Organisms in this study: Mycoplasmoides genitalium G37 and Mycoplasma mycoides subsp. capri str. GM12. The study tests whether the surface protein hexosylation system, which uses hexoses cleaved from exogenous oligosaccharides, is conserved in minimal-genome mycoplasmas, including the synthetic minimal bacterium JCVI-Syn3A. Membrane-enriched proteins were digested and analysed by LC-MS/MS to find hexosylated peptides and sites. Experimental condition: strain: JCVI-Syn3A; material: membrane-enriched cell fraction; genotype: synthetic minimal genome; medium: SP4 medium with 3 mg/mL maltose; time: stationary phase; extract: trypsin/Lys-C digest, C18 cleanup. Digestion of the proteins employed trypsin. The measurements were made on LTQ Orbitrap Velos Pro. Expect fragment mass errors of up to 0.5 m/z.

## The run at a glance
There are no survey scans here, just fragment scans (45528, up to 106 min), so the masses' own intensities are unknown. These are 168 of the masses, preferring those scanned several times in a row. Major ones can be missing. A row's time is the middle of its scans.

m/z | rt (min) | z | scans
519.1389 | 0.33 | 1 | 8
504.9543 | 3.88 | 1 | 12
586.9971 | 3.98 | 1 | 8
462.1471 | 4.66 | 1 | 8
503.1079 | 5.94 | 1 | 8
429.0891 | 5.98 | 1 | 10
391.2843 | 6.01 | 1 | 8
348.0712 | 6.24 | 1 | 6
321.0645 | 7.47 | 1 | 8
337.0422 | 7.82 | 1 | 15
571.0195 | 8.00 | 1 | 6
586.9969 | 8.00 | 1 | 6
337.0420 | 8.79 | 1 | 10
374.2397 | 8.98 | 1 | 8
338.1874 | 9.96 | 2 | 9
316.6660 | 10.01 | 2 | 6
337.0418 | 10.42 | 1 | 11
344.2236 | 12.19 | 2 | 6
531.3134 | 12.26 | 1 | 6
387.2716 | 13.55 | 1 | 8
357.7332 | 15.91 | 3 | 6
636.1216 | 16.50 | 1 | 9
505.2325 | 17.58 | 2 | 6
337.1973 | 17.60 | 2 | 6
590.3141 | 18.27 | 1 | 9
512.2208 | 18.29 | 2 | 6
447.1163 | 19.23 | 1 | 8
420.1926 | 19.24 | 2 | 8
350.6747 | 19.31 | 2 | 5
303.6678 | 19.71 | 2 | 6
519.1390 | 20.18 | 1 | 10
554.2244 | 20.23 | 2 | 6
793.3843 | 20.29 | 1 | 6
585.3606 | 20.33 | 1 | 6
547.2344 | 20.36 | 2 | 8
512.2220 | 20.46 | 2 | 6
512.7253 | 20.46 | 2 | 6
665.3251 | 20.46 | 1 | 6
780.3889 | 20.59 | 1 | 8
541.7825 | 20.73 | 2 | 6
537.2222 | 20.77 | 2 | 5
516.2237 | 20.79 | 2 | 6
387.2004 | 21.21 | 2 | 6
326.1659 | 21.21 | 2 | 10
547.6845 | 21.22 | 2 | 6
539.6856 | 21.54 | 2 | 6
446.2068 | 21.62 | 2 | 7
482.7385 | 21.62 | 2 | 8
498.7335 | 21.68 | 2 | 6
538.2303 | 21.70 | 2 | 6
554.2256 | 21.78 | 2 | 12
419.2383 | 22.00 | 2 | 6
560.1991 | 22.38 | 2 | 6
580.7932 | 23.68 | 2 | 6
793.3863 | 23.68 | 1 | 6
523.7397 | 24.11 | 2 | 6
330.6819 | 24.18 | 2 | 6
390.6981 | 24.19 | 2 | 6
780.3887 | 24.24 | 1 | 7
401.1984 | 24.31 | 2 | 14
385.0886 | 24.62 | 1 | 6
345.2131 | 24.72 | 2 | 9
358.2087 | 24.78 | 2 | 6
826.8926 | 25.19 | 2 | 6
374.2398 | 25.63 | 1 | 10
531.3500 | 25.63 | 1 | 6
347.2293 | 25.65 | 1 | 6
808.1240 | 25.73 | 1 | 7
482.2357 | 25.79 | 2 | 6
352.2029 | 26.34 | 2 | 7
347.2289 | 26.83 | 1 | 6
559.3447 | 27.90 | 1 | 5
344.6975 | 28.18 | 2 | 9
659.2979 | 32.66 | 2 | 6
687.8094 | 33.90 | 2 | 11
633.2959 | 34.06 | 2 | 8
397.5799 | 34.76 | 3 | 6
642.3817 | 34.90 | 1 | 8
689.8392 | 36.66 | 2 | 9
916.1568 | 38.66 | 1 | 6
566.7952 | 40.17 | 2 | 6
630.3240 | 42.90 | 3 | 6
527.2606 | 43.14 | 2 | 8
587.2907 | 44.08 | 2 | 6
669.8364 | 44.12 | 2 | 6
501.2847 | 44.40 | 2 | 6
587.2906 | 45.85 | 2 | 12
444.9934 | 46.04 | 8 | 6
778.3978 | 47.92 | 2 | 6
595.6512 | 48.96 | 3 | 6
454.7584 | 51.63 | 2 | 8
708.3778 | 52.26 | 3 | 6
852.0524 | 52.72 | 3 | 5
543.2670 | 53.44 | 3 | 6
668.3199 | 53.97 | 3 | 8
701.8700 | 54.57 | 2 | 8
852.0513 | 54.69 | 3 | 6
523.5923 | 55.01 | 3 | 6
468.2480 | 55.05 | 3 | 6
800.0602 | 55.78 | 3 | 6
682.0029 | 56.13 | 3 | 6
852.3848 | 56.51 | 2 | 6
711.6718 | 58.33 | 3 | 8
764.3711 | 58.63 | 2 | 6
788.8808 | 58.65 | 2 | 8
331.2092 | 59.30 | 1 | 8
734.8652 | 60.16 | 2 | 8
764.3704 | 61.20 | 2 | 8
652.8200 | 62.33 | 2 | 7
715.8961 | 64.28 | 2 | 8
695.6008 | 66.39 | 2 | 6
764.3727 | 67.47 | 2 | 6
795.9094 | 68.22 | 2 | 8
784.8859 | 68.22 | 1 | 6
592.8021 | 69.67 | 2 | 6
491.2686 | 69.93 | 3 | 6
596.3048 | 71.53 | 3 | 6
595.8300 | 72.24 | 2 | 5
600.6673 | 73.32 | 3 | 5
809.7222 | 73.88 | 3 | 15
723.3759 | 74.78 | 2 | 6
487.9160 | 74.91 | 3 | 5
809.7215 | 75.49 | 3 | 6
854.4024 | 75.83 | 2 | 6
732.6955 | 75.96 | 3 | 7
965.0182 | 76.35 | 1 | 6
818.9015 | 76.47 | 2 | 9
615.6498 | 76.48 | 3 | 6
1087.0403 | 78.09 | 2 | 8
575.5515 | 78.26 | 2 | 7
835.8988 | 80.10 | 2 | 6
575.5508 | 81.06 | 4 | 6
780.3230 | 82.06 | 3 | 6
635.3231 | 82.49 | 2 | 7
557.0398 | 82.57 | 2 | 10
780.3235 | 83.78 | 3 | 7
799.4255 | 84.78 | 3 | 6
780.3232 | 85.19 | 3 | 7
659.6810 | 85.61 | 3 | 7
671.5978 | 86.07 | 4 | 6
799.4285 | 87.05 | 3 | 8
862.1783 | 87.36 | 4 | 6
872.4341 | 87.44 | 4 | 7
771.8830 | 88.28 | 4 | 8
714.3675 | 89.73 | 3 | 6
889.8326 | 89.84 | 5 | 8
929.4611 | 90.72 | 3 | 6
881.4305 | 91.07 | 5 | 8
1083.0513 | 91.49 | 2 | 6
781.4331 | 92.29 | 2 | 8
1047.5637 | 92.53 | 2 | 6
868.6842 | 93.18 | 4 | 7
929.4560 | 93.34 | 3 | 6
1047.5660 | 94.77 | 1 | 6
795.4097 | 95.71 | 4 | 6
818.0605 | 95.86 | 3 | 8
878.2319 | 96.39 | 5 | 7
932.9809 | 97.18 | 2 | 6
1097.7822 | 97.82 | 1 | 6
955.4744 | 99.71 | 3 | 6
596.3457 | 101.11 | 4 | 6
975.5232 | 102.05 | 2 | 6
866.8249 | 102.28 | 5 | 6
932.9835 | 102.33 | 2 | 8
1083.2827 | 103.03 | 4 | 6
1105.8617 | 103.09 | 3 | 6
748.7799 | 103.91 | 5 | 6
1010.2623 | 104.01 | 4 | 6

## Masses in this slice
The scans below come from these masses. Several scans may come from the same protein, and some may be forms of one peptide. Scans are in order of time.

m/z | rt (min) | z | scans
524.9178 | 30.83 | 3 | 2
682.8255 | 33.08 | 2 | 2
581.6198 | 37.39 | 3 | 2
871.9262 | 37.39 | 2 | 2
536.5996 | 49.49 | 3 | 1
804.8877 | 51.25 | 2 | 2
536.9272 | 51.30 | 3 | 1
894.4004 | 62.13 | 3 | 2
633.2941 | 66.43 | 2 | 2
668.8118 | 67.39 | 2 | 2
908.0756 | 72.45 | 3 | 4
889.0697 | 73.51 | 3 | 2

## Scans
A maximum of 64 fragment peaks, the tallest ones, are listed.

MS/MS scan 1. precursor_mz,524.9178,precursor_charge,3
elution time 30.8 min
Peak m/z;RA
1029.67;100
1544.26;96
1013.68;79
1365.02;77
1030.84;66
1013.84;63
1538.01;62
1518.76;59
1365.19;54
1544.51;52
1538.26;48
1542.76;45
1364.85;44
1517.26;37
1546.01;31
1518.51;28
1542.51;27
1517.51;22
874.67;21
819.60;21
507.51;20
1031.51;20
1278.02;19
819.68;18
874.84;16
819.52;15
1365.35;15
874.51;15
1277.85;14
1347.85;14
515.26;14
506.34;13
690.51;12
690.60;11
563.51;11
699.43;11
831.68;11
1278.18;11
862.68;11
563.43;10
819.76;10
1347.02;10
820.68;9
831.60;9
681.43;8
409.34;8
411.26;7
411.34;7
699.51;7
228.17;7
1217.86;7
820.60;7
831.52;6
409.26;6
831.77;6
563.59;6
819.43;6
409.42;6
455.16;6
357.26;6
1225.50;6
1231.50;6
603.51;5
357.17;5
Rank 1: unknown

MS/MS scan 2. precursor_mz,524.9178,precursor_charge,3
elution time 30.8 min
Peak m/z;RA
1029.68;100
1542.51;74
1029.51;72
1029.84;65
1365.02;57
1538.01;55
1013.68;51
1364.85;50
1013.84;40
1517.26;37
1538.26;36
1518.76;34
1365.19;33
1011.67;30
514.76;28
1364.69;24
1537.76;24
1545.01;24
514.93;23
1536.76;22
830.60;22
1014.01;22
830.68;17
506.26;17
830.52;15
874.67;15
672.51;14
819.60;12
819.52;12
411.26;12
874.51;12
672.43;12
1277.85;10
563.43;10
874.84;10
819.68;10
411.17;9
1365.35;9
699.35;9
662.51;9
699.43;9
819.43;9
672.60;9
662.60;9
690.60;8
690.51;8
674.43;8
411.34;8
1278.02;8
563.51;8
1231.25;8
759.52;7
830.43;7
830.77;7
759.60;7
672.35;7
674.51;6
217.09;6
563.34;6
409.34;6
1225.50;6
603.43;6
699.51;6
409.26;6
Rank 1: AHSSSDNPDVYRPK
Match confidence: 40%
Runners-up: something else - 60%
Protein: Pyruvate dehydrogenase E1 component subunit alpha (pdhA, A0AAE2EIG2, Mycoplasma mycoides), if the peptide is right
Fragment assignments: 563.43 = y4; 662.51 = y5; 699.35 = b7; 759.52 = y6-18; 874.67 = y7; 1277.85 = y11; 1365.02 = y12

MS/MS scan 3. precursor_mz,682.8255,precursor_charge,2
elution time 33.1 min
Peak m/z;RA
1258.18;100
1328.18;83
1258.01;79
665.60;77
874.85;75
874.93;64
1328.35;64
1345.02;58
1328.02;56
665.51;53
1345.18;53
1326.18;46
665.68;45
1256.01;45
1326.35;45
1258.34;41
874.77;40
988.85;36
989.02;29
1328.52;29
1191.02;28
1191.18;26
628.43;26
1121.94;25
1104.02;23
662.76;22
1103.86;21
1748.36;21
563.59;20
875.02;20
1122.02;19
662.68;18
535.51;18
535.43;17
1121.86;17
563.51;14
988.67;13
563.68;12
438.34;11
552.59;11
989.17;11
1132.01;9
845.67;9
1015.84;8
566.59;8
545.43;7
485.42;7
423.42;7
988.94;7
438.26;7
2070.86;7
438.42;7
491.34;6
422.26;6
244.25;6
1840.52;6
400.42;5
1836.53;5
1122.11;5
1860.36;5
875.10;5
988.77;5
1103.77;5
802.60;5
Rank 1: SSSDNPDVYRPK
Match confidence: 90%
Runners-up: nothing close
Protein: Pyruvate dehydrogenase E1 component subunit alpha (pdhA, A0AAE2EIG2, Mycoplasma mycoides)
Fragment assignments: 400.42 = y3; 491.34 = b5; 552.59 = y9^2+ or b10-18^2+; 563.59 = y4; 662.76 = y5; 802.60 = b8; 874.85 = y7; 988.85 = y8; 1104.02 = y9; 1121.94 = b10; 1191.02 = y10

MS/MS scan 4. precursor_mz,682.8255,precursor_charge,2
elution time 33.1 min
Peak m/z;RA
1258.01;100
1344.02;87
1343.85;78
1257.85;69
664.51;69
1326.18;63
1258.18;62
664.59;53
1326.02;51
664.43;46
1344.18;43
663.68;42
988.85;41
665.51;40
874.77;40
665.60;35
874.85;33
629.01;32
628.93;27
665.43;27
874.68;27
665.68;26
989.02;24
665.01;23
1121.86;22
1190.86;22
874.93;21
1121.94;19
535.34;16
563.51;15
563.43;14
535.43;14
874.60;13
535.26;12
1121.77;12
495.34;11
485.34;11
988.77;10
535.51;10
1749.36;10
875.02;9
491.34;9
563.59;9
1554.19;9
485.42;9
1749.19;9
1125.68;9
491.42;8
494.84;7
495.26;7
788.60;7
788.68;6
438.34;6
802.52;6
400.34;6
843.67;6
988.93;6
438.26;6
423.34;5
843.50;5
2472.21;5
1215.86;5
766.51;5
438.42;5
The same precursor as scan 3 and at about the same time. Shared peaks include that scan's b5, b8, b10, y3, y4, y7, y8 and y10.
Rank 1: SSSDNPDVYRPK
Match confidence: 65%
Runners-up: something else - 35%
Protein: Pyruvate dehydrogenase E1 component subunit alpha (pdhA, A0AAE2EIG2, Mycoplasma mycoides), if the peptide is right
Fragment assignments: 400.34 = y3; 491.34 = b5; 495.26 = y8^2+; 563.51 = y4; 802.52 = b8; 874.77 = y7; 988.85 = y8; 1121.86 = b10; 1190.86 = y10

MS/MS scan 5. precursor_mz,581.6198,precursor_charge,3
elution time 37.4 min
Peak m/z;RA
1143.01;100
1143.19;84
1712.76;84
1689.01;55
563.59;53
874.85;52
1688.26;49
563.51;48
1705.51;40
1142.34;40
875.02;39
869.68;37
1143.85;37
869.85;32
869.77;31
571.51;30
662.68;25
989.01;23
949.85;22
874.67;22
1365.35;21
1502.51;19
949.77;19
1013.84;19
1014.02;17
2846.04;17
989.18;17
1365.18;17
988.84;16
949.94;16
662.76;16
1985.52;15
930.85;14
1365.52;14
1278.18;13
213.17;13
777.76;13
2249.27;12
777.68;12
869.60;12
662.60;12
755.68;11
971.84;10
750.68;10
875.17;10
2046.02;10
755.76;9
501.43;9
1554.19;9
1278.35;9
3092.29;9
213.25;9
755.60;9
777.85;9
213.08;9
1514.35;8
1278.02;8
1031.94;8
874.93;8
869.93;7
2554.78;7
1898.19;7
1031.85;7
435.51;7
Relative to scan 3, the neutral mass is about 378.20 Da heavier. Shared peaks include scan 3's y4, y5, y7 and y8. Moved by the same mass: scan 3's b5 to 869.68 (b9 here).
Rank 1: LGAHSSSDNPDVYRPK
Match confidence: 90%
Runners-up: nothing close
Protein: Pyruvate dehydrogenase E1 component subunit alpha (pdhA, A0AAE2EIG2, Mycoplasma mycoides)
Fragment assignments: 435.51 = b9^2+; 563.59 = y4; 662.68 = y5; 750.68 = b14^2+; 755.68 = b8; 777.76 = y6; 869.68 = b9; 874.85 = y7; 949.77 = b10-17; 971.84 = y8-17; 989.01 = y8; 1278.02 = y11

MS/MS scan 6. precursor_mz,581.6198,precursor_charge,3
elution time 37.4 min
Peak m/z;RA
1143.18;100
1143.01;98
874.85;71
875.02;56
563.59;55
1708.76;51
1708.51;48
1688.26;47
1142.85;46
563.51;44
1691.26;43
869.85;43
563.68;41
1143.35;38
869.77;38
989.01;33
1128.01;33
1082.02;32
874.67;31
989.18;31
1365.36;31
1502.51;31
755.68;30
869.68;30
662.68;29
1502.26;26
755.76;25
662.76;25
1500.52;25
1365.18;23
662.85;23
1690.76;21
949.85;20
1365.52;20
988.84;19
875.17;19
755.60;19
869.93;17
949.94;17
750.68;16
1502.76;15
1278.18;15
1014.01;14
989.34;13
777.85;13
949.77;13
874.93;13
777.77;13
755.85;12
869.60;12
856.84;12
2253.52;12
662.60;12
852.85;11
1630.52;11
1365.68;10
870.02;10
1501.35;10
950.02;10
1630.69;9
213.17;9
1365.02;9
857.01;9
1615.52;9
The same precursor as scan 5 and at about the same time. The peaks in common include scan 5's b8, b9, b14^2+, y4, y5, y6, y7 and y8.
Rank 1: LGAHSSSDNPDVYRPK
Match confidence: 90%
Runners-up: nothing close
Protein: Pyruvate dehydrogenase E1 component subunit alpha (pdhA, A0AAE2EIG2, Mycoplasma mycoides)
Fragment assignments: 563.59 = y4; 662.68 = y5; 750.68 = b14^2+; 755.68 = b8; 777.85 = y6; 856.84 = y7-18; 869.85 = b9; 874.85 = y7; 989.01 = y8; 1365.02 = y12

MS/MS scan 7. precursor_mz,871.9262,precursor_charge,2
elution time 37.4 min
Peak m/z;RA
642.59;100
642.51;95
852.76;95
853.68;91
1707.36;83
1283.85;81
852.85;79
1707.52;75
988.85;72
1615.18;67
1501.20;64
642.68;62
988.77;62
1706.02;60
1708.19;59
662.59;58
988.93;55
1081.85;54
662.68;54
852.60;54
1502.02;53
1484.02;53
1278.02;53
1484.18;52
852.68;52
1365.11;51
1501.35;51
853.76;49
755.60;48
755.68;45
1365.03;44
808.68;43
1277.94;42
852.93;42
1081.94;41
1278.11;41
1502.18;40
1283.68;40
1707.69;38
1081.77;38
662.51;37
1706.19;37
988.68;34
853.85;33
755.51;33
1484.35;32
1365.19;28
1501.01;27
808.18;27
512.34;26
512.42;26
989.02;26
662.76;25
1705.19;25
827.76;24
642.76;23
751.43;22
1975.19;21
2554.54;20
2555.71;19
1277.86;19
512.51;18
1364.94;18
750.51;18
Same neutral mass as scan 5, in a different charge state and at about the same time. The peaks in common include scan 5's b8, b14^2+, y5, y8 and y11.
Rank 1: LGAHSSSDNPDVYRPK
Match confidence: 90%
Runners-up: nothing close
Protein: Pyruvate dehydrogenase E1 component subunit alpha (pdhA, A0AAE2EIG2, Mycoplasma mycoides)
Fragment assignments: 662.59 = y5; 750.51 = b14^2+; 755.60 = b8; 988.85 = y8; 1081.85 = b11; 1278.02 = y11; 1365.11 = y12; 1502.02 = y13

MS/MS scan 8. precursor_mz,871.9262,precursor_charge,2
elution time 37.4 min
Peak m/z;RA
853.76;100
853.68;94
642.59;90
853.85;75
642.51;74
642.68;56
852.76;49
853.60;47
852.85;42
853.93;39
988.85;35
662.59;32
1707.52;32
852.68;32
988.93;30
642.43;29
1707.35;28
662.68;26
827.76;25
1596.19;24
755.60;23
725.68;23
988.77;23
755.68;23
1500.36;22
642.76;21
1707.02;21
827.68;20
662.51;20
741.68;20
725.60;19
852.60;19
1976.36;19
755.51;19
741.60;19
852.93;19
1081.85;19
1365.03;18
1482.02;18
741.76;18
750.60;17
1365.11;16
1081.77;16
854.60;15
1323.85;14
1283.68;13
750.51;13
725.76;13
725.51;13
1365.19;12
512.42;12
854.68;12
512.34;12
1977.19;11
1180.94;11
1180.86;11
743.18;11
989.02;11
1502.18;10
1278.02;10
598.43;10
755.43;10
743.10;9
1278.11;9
The same precursor as scan 7 and at about the same time. Shared peaks include scan 7's b8, b11, b14^2+, y5, y8 and y12.
Rank 1: LGAHSSSDNPDVYRPK
Match confidence: 90%
Runners-up: nothing close
Protein: Pyruvate dehydrogenase E1 component subunit alpha (pdhA, A0AAE2EIG2, Mycoplasma mycoides)
Fragment assignments: 662.59 = y5; 750.60 = b14^2+; 755.60 = b8; 852.60 = b9-17; 988.85 = y8; 1081.77 = b11; 1180.86 = b12; 1365.03 = y12; 1482.02 = b14-18

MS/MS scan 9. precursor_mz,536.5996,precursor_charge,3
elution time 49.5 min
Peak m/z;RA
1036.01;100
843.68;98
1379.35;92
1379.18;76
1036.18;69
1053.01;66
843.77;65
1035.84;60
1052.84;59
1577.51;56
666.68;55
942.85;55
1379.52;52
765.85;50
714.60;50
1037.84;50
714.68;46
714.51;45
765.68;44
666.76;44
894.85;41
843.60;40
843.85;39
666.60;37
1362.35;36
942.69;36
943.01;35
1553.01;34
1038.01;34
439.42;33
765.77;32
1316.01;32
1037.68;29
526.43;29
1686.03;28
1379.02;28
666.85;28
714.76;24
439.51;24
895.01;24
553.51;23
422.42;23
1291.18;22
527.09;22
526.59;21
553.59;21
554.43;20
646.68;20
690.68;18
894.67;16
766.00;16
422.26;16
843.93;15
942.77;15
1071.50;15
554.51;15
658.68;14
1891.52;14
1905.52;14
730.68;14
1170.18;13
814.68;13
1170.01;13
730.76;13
Rank 1: KGNGPVLVEC[+57.0215]DTYR
Match confidence: 90%
Runners-up: nothing close
Protein: Pyruvate dehydrogenase E1 component subunit alpha (pdhA, A0AAE2EIG2, Mycoplasma mycoides)
Fragment assignments: 422.42 = y6^2+ or y3-17; 439.42 = y3; 553.51 = b6; 666.68 = b7; 714.60 = y5; 765.85 = b8; 843.68 = y6; 894.85 = b9; 942.85 = y7; 1170.01 = b11

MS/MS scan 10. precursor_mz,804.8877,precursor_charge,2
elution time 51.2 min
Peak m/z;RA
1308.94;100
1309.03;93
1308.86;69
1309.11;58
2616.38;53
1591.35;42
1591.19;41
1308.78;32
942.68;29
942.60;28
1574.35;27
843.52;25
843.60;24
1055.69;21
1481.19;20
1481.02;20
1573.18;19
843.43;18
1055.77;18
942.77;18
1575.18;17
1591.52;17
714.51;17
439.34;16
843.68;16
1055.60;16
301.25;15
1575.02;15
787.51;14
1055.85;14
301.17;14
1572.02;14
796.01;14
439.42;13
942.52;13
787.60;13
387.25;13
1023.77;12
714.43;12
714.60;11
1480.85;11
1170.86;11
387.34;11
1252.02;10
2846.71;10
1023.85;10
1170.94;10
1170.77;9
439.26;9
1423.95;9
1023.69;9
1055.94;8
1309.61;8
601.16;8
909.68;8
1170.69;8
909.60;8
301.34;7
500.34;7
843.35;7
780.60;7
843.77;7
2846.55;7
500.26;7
Against scan 9, this peptide measures about 0.98 Da heavier. Recurring here: scan 9's y3, y5, y6 and y7.
Rank 1: KGN[+0.9840]GPVLVEC[+57.0215]DTYR
Match confidence: 90%
Runners-up: nothing close
Protein: Pyruvate dehydrogenase E1 component subunit alpha (pdhA, A0AAE2EIG2, Mycoplasma mycoides)
Fragment assignments: 301.25 = b3; 439.34 = y3; 714.51 = y5; 796.01 = p-18^2+; 843.52 = y6; 942.68 = y7; 1055.60 = y8 or b10; 1170.86 = b11; 1252.02 = y10; 1308.94 = y11; 1423.95 = y12; 1481.02 = y13

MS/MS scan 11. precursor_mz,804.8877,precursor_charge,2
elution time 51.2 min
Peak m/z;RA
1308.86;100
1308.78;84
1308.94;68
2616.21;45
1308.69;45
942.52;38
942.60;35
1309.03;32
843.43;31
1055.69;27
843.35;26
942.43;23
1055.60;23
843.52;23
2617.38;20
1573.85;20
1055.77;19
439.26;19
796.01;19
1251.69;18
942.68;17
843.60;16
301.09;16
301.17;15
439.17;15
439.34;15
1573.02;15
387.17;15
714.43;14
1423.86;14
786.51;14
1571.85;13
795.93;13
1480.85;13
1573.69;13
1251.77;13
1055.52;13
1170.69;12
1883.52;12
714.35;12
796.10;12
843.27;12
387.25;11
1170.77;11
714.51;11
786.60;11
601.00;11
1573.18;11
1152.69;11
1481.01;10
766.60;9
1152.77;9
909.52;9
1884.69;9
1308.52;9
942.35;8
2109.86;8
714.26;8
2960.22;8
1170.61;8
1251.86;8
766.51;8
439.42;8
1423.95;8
The same precursor as scan 10 and at about the same time. Recurring here: scan 10's y3, y5, y6, y7, y10, y11, y12 and y13.
Rank 1: KGN[+0.9840]GPVLVEC[+57.0215]DTYR
Match confidence: 99%
Runners-up: nothing close
Protein: Pyruvate dehydrogenase E1 component subunit alpha (pdhA, A0AAE2EIG2, Mycoplasma mycoides)
Fragment assignments: 301.09 = b3; 439.26 = y3; 714.43 = y5; 766.60 = b8; 796.01 = p-18^2+; 843.43 = y6; 942.52 = y7; 1055.52 = y8 or b10; 1152.69 = b11-18; 1170.69 = b11; 1251.69 = y10; 1308.86 = y11; 1423.86 = y12; 1480.85 = y13

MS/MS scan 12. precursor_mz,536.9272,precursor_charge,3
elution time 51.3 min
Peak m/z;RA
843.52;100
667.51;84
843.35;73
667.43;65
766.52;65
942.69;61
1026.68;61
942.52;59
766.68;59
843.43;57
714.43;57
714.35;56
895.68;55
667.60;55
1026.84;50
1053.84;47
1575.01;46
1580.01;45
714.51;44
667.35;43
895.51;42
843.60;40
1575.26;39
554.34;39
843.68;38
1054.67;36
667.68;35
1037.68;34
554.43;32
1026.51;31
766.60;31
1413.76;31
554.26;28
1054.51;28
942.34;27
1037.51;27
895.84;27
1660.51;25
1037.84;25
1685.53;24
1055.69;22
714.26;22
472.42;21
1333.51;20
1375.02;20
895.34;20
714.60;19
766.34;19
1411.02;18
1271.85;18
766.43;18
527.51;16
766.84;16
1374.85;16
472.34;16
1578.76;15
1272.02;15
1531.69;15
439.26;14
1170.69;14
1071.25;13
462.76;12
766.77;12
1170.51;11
Same neutral mass as scan 10, in a different charge state and at about the same time. Recurring here: scan 10's b11, y3, y5, y6 and y7.
Rank 1: KGN[+0.9840]GPVLVEC[+57.0215]DTYR
Match confidence: 80%
Runners-up: something else - 20%
Protein: Pyruvate dehydrogenase E1 component subunit alpha (pdhA, A0AAE2EIG2, Mycoplasma mycoides), if the peptide is right
Fragment assignments: 439.26 = y3; 554.26 = y4 or b6; 667.51 = b7; 714.43 = y5; 766.52 = b8; 843.52 = y6; 895.68 = b9; 942.69 = y7; 1037.51 = y8-18 or b10-18; 1170.69 = b11; 1271.85 = b12

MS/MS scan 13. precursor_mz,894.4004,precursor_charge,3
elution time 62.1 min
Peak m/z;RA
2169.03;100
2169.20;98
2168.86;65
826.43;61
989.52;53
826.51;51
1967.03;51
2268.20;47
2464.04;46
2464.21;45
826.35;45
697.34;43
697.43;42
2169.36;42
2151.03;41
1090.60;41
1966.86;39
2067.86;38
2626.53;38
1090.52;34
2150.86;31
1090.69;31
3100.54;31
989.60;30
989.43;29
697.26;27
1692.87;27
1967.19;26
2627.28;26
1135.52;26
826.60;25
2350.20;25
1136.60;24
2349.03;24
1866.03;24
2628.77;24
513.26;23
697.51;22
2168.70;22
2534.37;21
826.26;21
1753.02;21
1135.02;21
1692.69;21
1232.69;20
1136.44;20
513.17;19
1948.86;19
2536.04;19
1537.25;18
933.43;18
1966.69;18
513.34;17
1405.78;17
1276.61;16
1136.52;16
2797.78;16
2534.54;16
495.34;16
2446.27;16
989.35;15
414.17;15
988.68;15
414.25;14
Rank 1: TGGVVVTTTGDGGSSEGETYEAM[+15.9949]NFAK
Match confidence: 99%
Runners-up: nothing close
Protein: Pyruvate dehydrogenase E1 component subunit alpha (pdhA, A0AAE2EIG2, Mycoplasma mycoides)
Fragment assignments: 414.25 = b5; 495.34 = b6-18 or y8^2+; 513.26 = b6; 697.34 = y6; 826.43 = y7; 933.43 = y18^2+; 988.68 = b11; 989.52 = y8; 1090.60 = y9; 1232.69 = b25^2+; 1276.61 = y11 or b15; 1405.78 = y12 or b16; 1692.87 = b19; 1866.03 = y18; 1948.86 = y19-18; 1967.03 = y19; 2067.86 = y20; 2169.03 = y21; 2268.20 = y22; 2349.03 = y23-18; 2350.20 = y23-18 M+1; 2446.27 = b25-18; 2464.04 = b25

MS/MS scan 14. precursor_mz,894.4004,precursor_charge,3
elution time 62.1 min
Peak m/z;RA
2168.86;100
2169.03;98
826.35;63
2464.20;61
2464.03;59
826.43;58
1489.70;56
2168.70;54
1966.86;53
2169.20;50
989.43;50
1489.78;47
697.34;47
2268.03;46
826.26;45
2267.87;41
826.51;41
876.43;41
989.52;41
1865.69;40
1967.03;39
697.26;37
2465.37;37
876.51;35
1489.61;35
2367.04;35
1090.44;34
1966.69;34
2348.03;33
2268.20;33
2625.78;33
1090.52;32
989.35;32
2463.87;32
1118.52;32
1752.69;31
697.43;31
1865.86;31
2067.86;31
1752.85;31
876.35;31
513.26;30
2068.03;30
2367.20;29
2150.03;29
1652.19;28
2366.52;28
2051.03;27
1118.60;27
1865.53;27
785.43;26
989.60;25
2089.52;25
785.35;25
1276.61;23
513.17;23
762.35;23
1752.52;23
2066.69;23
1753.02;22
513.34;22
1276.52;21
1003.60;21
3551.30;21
The same precursor as scan 13 and at about the same time. The peaks in common include scan 13's y7, y8, y9, y18, y19, y20, y21 and y22.
Rank 1: TGGVVVTTTGDGGSSEGETYEAM[+15.9949]NFAK
Match confidence: 99%
Runners-up: nothing close
Protein: Pyruvate dehydrogenase E1 component subunit alpha (pdhA, A0AAE2EIG2, Mycoplasma mycoides)
Fragment assignments: 513.26 = b6; 697.34 = y6; 826.35 = y7; 989.43 = y8; 1090.44 = y9; 1276.52 = y11 or b15; 1865.69 = y18; 1966.86 = y19; 2068.03 = y20; 2168.86 = y21; 2268.03 = y22; 2367.04 = y23; 2464.20 = b25; 2465.37 = b25 M+1

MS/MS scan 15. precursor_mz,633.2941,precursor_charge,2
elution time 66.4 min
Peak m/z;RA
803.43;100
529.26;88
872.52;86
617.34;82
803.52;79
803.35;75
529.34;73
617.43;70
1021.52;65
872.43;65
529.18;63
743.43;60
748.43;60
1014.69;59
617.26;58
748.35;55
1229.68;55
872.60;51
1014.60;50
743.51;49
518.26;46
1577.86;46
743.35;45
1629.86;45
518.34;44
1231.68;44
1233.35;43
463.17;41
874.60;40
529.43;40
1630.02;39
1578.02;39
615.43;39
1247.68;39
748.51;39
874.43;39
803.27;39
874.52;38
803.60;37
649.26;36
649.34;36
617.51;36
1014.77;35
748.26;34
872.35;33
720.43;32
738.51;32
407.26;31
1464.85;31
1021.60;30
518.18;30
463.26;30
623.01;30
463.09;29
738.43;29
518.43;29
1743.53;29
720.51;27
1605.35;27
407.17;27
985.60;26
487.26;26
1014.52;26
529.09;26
Rank 1: DEFAWVEQNK
Match confidence: 85%
Runners-up: something else - 15%
Protein: Pyruvate dehydrogenase E1 component subunit alpha (pdhA, A0AAE2EIG2, Mycoplasma mycoides)
Fragment assignments: 463.17 = b4; 518.26 = y4; 617.34 = y5; 649.26 = b5; 748.43 = b6; 803.43 = y6; 874.60 = y7; 1021.52 = y8

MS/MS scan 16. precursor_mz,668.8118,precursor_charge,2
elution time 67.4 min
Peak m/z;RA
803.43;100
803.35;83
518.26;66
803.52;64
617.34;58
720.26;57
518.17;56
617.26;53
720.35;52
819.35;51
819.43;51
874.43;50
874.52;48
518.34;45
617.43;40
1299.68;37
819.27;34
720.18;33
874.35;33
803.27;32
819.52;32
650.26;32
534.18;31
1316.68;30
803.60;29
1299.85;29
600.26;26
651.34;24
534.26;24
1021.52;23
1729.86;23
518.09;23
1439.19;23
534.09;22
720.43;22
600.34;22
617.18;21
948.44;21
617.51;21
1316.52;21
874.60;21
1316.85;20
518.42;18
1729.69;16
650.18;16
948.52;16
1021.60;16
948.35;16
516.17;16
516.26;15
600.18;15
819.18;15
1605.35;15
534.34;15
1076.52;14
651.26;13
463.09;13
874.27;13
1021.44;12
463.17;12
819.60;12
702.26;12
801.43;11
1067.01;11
Against scan 15, this peptide measures about 71.04 Da heavier. Shared peaks include that scan's y4, y5, y6, y7 and y8. Shifted by that mass: that scan's b4 to 534.18 (b5 here), b5 to 720.26 (b6 here), b6 to 819.35 (b7 here).
Rank 1: ADEFAWVEQNK
Match confidence: 99%
Runners-up: nothing close
Protein: Pyruvate dehydrogenase E1 component subunit alpha (pdhA, A0AAE2EIG2, Mycoplasma mycoides)
Fragment assignments: 463.09 = b4; 516.17 = b5-18; 518.26 = y4; 534.18 = b5; 600.26 = y5-17; 617.34 = y5; 702.26 = b6-18; 720.26 = b6; 801.43 = b7-18; 803.43 = y6; 819.35 = b7; 874.43 = y7; 948.44 = b8; 1021.52 = y8; 1076.52 = b9

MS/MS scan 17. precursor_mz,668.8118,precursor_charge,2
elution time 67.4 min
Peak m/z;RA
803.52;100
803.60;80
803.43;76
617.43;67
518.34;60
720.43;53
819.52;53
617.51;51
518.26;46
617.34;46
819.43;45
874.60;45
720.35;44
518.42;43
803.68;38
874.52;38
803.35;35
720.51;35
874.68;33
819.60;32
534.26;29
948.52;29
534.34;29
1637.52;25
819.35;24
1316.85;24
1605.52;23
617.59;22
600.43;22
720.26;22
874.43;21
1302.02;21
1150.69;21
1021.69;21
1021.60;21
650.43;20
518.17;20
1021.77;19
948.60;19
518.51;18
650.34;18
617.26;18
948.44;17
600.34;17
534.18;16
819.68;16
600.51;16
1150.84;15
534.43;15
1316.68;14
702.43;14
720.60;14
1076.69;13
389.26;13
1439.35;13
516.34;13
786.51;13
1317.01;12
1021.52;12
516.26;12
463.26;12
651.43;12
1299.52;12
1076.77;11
The same precursor as scan 16 and at about the same time. The peaks in common include that scan's b7, b8, b9, y4, y5, y6, y7 and y8.
Rank 1: ADEFAWVEQNK
Match confidence: 99%
Runners-up: nothing close
Protein: Pyruvate dehydrogenase E1 component subunit alpha (pdhA, A0AAE2EIG2, Mycoplasma mycoides)
Fragment assignments: 389.26 = y3; 463.26 = b4; 516.34 = b5-18; 518.34 = y4; 534.26 = b5; 600.43 = y5-17; 617.43 = y5; 702.43 = b6-18; 720.43 = b6; 786.51 = y6-17; 803.52 = y6; 819.52 = b7; 874.60 = y7; 948.52 = b8; 1021.69 = y8; 1076.69 = b9; 1150.69 = y9

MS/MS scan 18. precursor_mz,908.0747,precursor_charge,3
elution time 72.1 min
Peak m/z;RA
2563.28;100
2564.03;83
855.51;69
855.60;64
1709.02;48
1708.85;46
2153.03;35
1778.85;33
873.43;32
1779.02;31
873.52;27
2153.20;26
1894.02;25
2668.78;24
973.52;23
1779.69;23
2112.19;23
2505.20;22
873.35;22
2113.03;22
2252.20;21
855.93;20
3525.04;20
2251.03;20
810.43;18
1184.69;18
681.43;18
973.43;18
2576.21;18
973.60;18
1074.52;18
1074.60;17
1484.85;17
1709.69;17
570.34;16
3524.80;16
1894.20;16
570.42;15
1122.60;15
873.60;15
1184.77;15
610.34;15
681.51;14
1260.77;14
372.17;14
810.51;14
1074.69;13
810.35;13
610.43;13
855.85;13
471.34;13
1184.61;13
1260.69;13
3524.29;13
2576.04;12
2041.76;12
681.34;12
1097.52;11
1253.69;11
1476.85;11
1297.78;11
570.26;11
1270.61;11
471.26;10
Rank 1: [+57.0215]-TGGVVVTTTGDGGSSEGETYEAMNFAK
Match confidence: 70%
Runners-up: something else - 30%
Protein: Pyruvate dehydrogenase E1 component subunit alpha (pdhA, A0AAE2EIG2, Mycoplasma mycoides), if the peptide is right
Fragment assignments: 372.17 = b4; 471.34 = b5; 570.34 = b6; 610.34 = y5; 681.43 = y6; 810.43 = y7; 855.51 = b9-18; 873.43 = b9; 973.52 = y8; 1074.52 = y9; 1122.60 = b23^2+; 1260.77 = y11; 1476.85 = y13; 2041.76 = b21; 2153.03 = y21; 2505.20 = b25; 2576.21 = b26

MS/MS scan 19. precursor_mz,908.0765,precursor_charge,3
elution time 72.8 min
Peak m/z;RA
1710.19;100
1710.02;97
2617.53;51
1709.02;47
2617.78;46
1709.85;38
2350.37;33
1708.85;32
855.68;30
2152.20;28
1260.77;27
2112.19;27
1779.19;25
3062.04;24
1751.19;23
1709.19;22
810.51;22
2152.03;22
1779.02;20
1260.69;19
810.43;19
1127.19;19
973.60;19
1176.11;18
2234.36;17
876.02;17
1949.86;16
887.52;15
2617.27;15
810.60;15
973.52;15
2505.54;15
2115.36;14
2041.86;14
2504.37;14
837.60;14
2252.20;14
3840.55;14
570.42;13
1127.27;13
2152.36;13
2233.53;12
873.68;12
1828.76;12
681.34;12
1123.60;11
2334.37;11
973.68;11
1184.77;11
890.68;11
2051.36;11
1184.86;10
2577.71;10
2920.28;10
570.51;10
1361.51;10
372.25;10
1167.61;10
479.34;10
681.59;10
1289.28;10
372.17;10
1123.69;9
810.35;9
Rank 1: [+57.0215]-TGGVVVTTTGDGGSSEGETYEAMNFAK
Match confidence: 40%
Runners-up: something else - 60%
Protein: Pyruvate dehydrogenase E1 component subunit alpha (pdhA, A0AAE2EIG2, Mycoplasma mycoides), if the peptide is right
Fragment assignments: 372.25 = b4; 479.34 = y4; 570.42 = b6; 681.34 = y6; 810.51 = y7; 873.68 = b9; 973.60 = y8; 1176.11 = y23^2+; 1260.77 = y11; 2041.86 = b21; 2252.20 = y22

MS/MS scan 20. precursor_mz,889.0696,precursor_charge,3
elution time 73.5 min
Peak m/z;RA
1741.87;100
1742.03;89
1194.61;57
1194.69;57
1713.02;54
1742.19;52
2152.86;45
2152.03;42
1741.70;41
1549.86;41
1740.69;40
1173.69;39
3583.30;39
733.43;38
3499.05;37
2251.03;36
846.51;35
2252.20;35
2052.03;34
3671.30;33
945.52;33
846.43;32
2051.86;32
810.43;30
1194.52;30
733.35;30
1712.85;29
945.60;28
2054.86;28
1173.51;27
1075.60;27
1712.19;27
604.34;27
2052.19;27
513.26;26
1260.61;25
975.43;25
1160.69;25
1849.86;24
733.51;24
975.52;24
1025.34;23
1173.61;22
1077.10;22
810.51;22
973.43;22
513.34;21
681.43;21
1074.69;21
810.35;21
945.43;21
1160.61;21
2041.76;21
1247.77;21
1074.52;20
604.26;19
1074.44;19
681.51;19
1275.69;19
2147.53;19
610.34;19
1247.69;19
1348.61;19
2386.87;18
Against scan 13, this peptide measures about 15.99 Da lighter. Recurring here: that scan's b6. Shifted by that mass: scan 13's y6 to 681.43, y7 to 810.43, y8 to 973.43, y9 to 1074.69, y18 to 1849.86.
Rank 1: TGGVVVTTTGDGGSSEGETYEAMNFAK
Match confidence: 90%
Runners-up: nothing close
Protein: Pyruvate dehydrogenase E1 component subunit alpha (pdhA, A0AAE2EIG2, Mycoplasma mycoides)
Fragment assignments: 513.26 = b6; 610.34 = y5; 681.43 = y6; 810.43 = y7; 973.43 = y8; 1074.69 = y9; 1077.10 = y21^2+; 1260.61 = y11; 1849.86 = y18; 2052.03 = y20

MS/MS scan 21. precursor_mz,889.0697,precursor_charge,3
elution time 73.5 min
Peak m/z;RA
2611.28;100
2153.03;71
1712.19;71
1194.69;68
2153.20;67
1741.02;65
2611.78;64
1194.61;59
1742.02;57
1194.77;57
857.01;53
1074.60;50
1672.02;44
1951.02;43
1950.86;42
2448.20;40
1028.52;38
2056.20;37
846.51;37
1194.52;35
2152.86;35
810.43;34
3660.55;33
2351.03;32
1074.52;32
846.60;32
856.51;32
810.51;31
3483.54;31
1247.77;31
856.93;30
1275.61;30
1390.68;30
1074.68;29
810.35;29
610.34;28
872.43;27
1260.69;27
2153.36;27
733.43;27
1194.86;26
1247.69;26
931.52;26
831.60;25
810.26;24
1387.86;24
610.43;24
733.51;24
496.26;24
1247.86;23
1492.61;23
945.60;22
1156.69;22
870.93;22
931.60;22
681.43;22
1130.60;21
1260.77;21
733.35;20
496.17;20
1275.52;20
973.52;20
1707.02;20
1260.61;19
The same precursor as scan 20 and at about the same time. The peaks in common include scan 20's y5, y6, y7, y8, y9 and y11.
Rank 1: TGGVVVTTTGDGGSSEGETYEAMNFAK
Match confidence: 90%
Runners-up: nothing close
Protein: Pyruvate dehydrogenase E1 component subunit alpha (pdhA, A0AAE2EIG2, Mycoplasma mycoides)
Fragment assignments: 610.34 = y5; 681.43 = y6; 810.43 = y7; 973.52 = y8; 1028.52 = b22^2+; 1074.60 = y9; 1260.69 = y11; 1387.86 = b16-18; 1951.02 = y19; 2056.20 = b22; 2153.03 = y21; 2351.03 = y23; 2448.20 = b25

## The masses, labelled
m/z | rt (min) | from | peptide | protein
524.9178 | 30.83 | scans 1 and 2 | AHSSSDNPDVYRPK (only a guess) | pdhA, if the peptide is right
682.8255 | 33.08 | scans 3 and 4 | SSSDNPDVYRPK | pdhA
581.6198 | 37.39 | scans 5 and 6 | LGAHSSSDNPDVYRPK | pdhA
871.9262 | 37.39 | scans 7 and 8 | LGAHSSSDNPDVYRPK | pdhA
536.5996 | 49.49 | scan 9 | KGNGPVLVEC[+57.0215]DTYR | pdhA
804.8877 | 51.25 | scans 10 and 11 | KGN[+0.9840]GPVLVEC[+57.0215]DTYR | pdhA
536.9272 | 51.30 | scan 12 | KGN[+0.9840]GPVLVEC[+57.0215]DTYR (uncertain) | pdhA, if the peptide is right
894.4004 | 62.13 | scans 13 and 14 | TGGVVVTTTGDGGSSEGETYEAM[+15.9949]NFAK | pdhA
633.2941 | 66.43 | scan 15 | DEFAWVEQNK | pdhA
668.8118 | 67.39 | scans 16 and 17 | ADEFAWVEQNK | pdhA
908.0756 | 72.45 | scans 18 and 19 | [+57.0215]-TGGVVVTTTGDGGSSEGETYEAMNFAK (uncertain) | pdhA, if the peptide is right
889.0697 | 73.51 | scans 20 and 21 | TGGVVVTTTGDGGSSEGETYEAMNFAK | pdhA

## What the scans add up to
- Scans 3, 5, 6, 7, 8, 9, 10, 11, 13, 14, 15, 16, 17, 20 and 21: 6 peptides of Pyruvate dehydrogenase E1 component subunit alpha (pdhA, A0AAE2EIG2, Mycoplasma mycoides). These scans cover residues 156-182, 247-276 and 318-328 of its 370 residues. Scans 2, 4, 12, 18 and 19 may belong here too.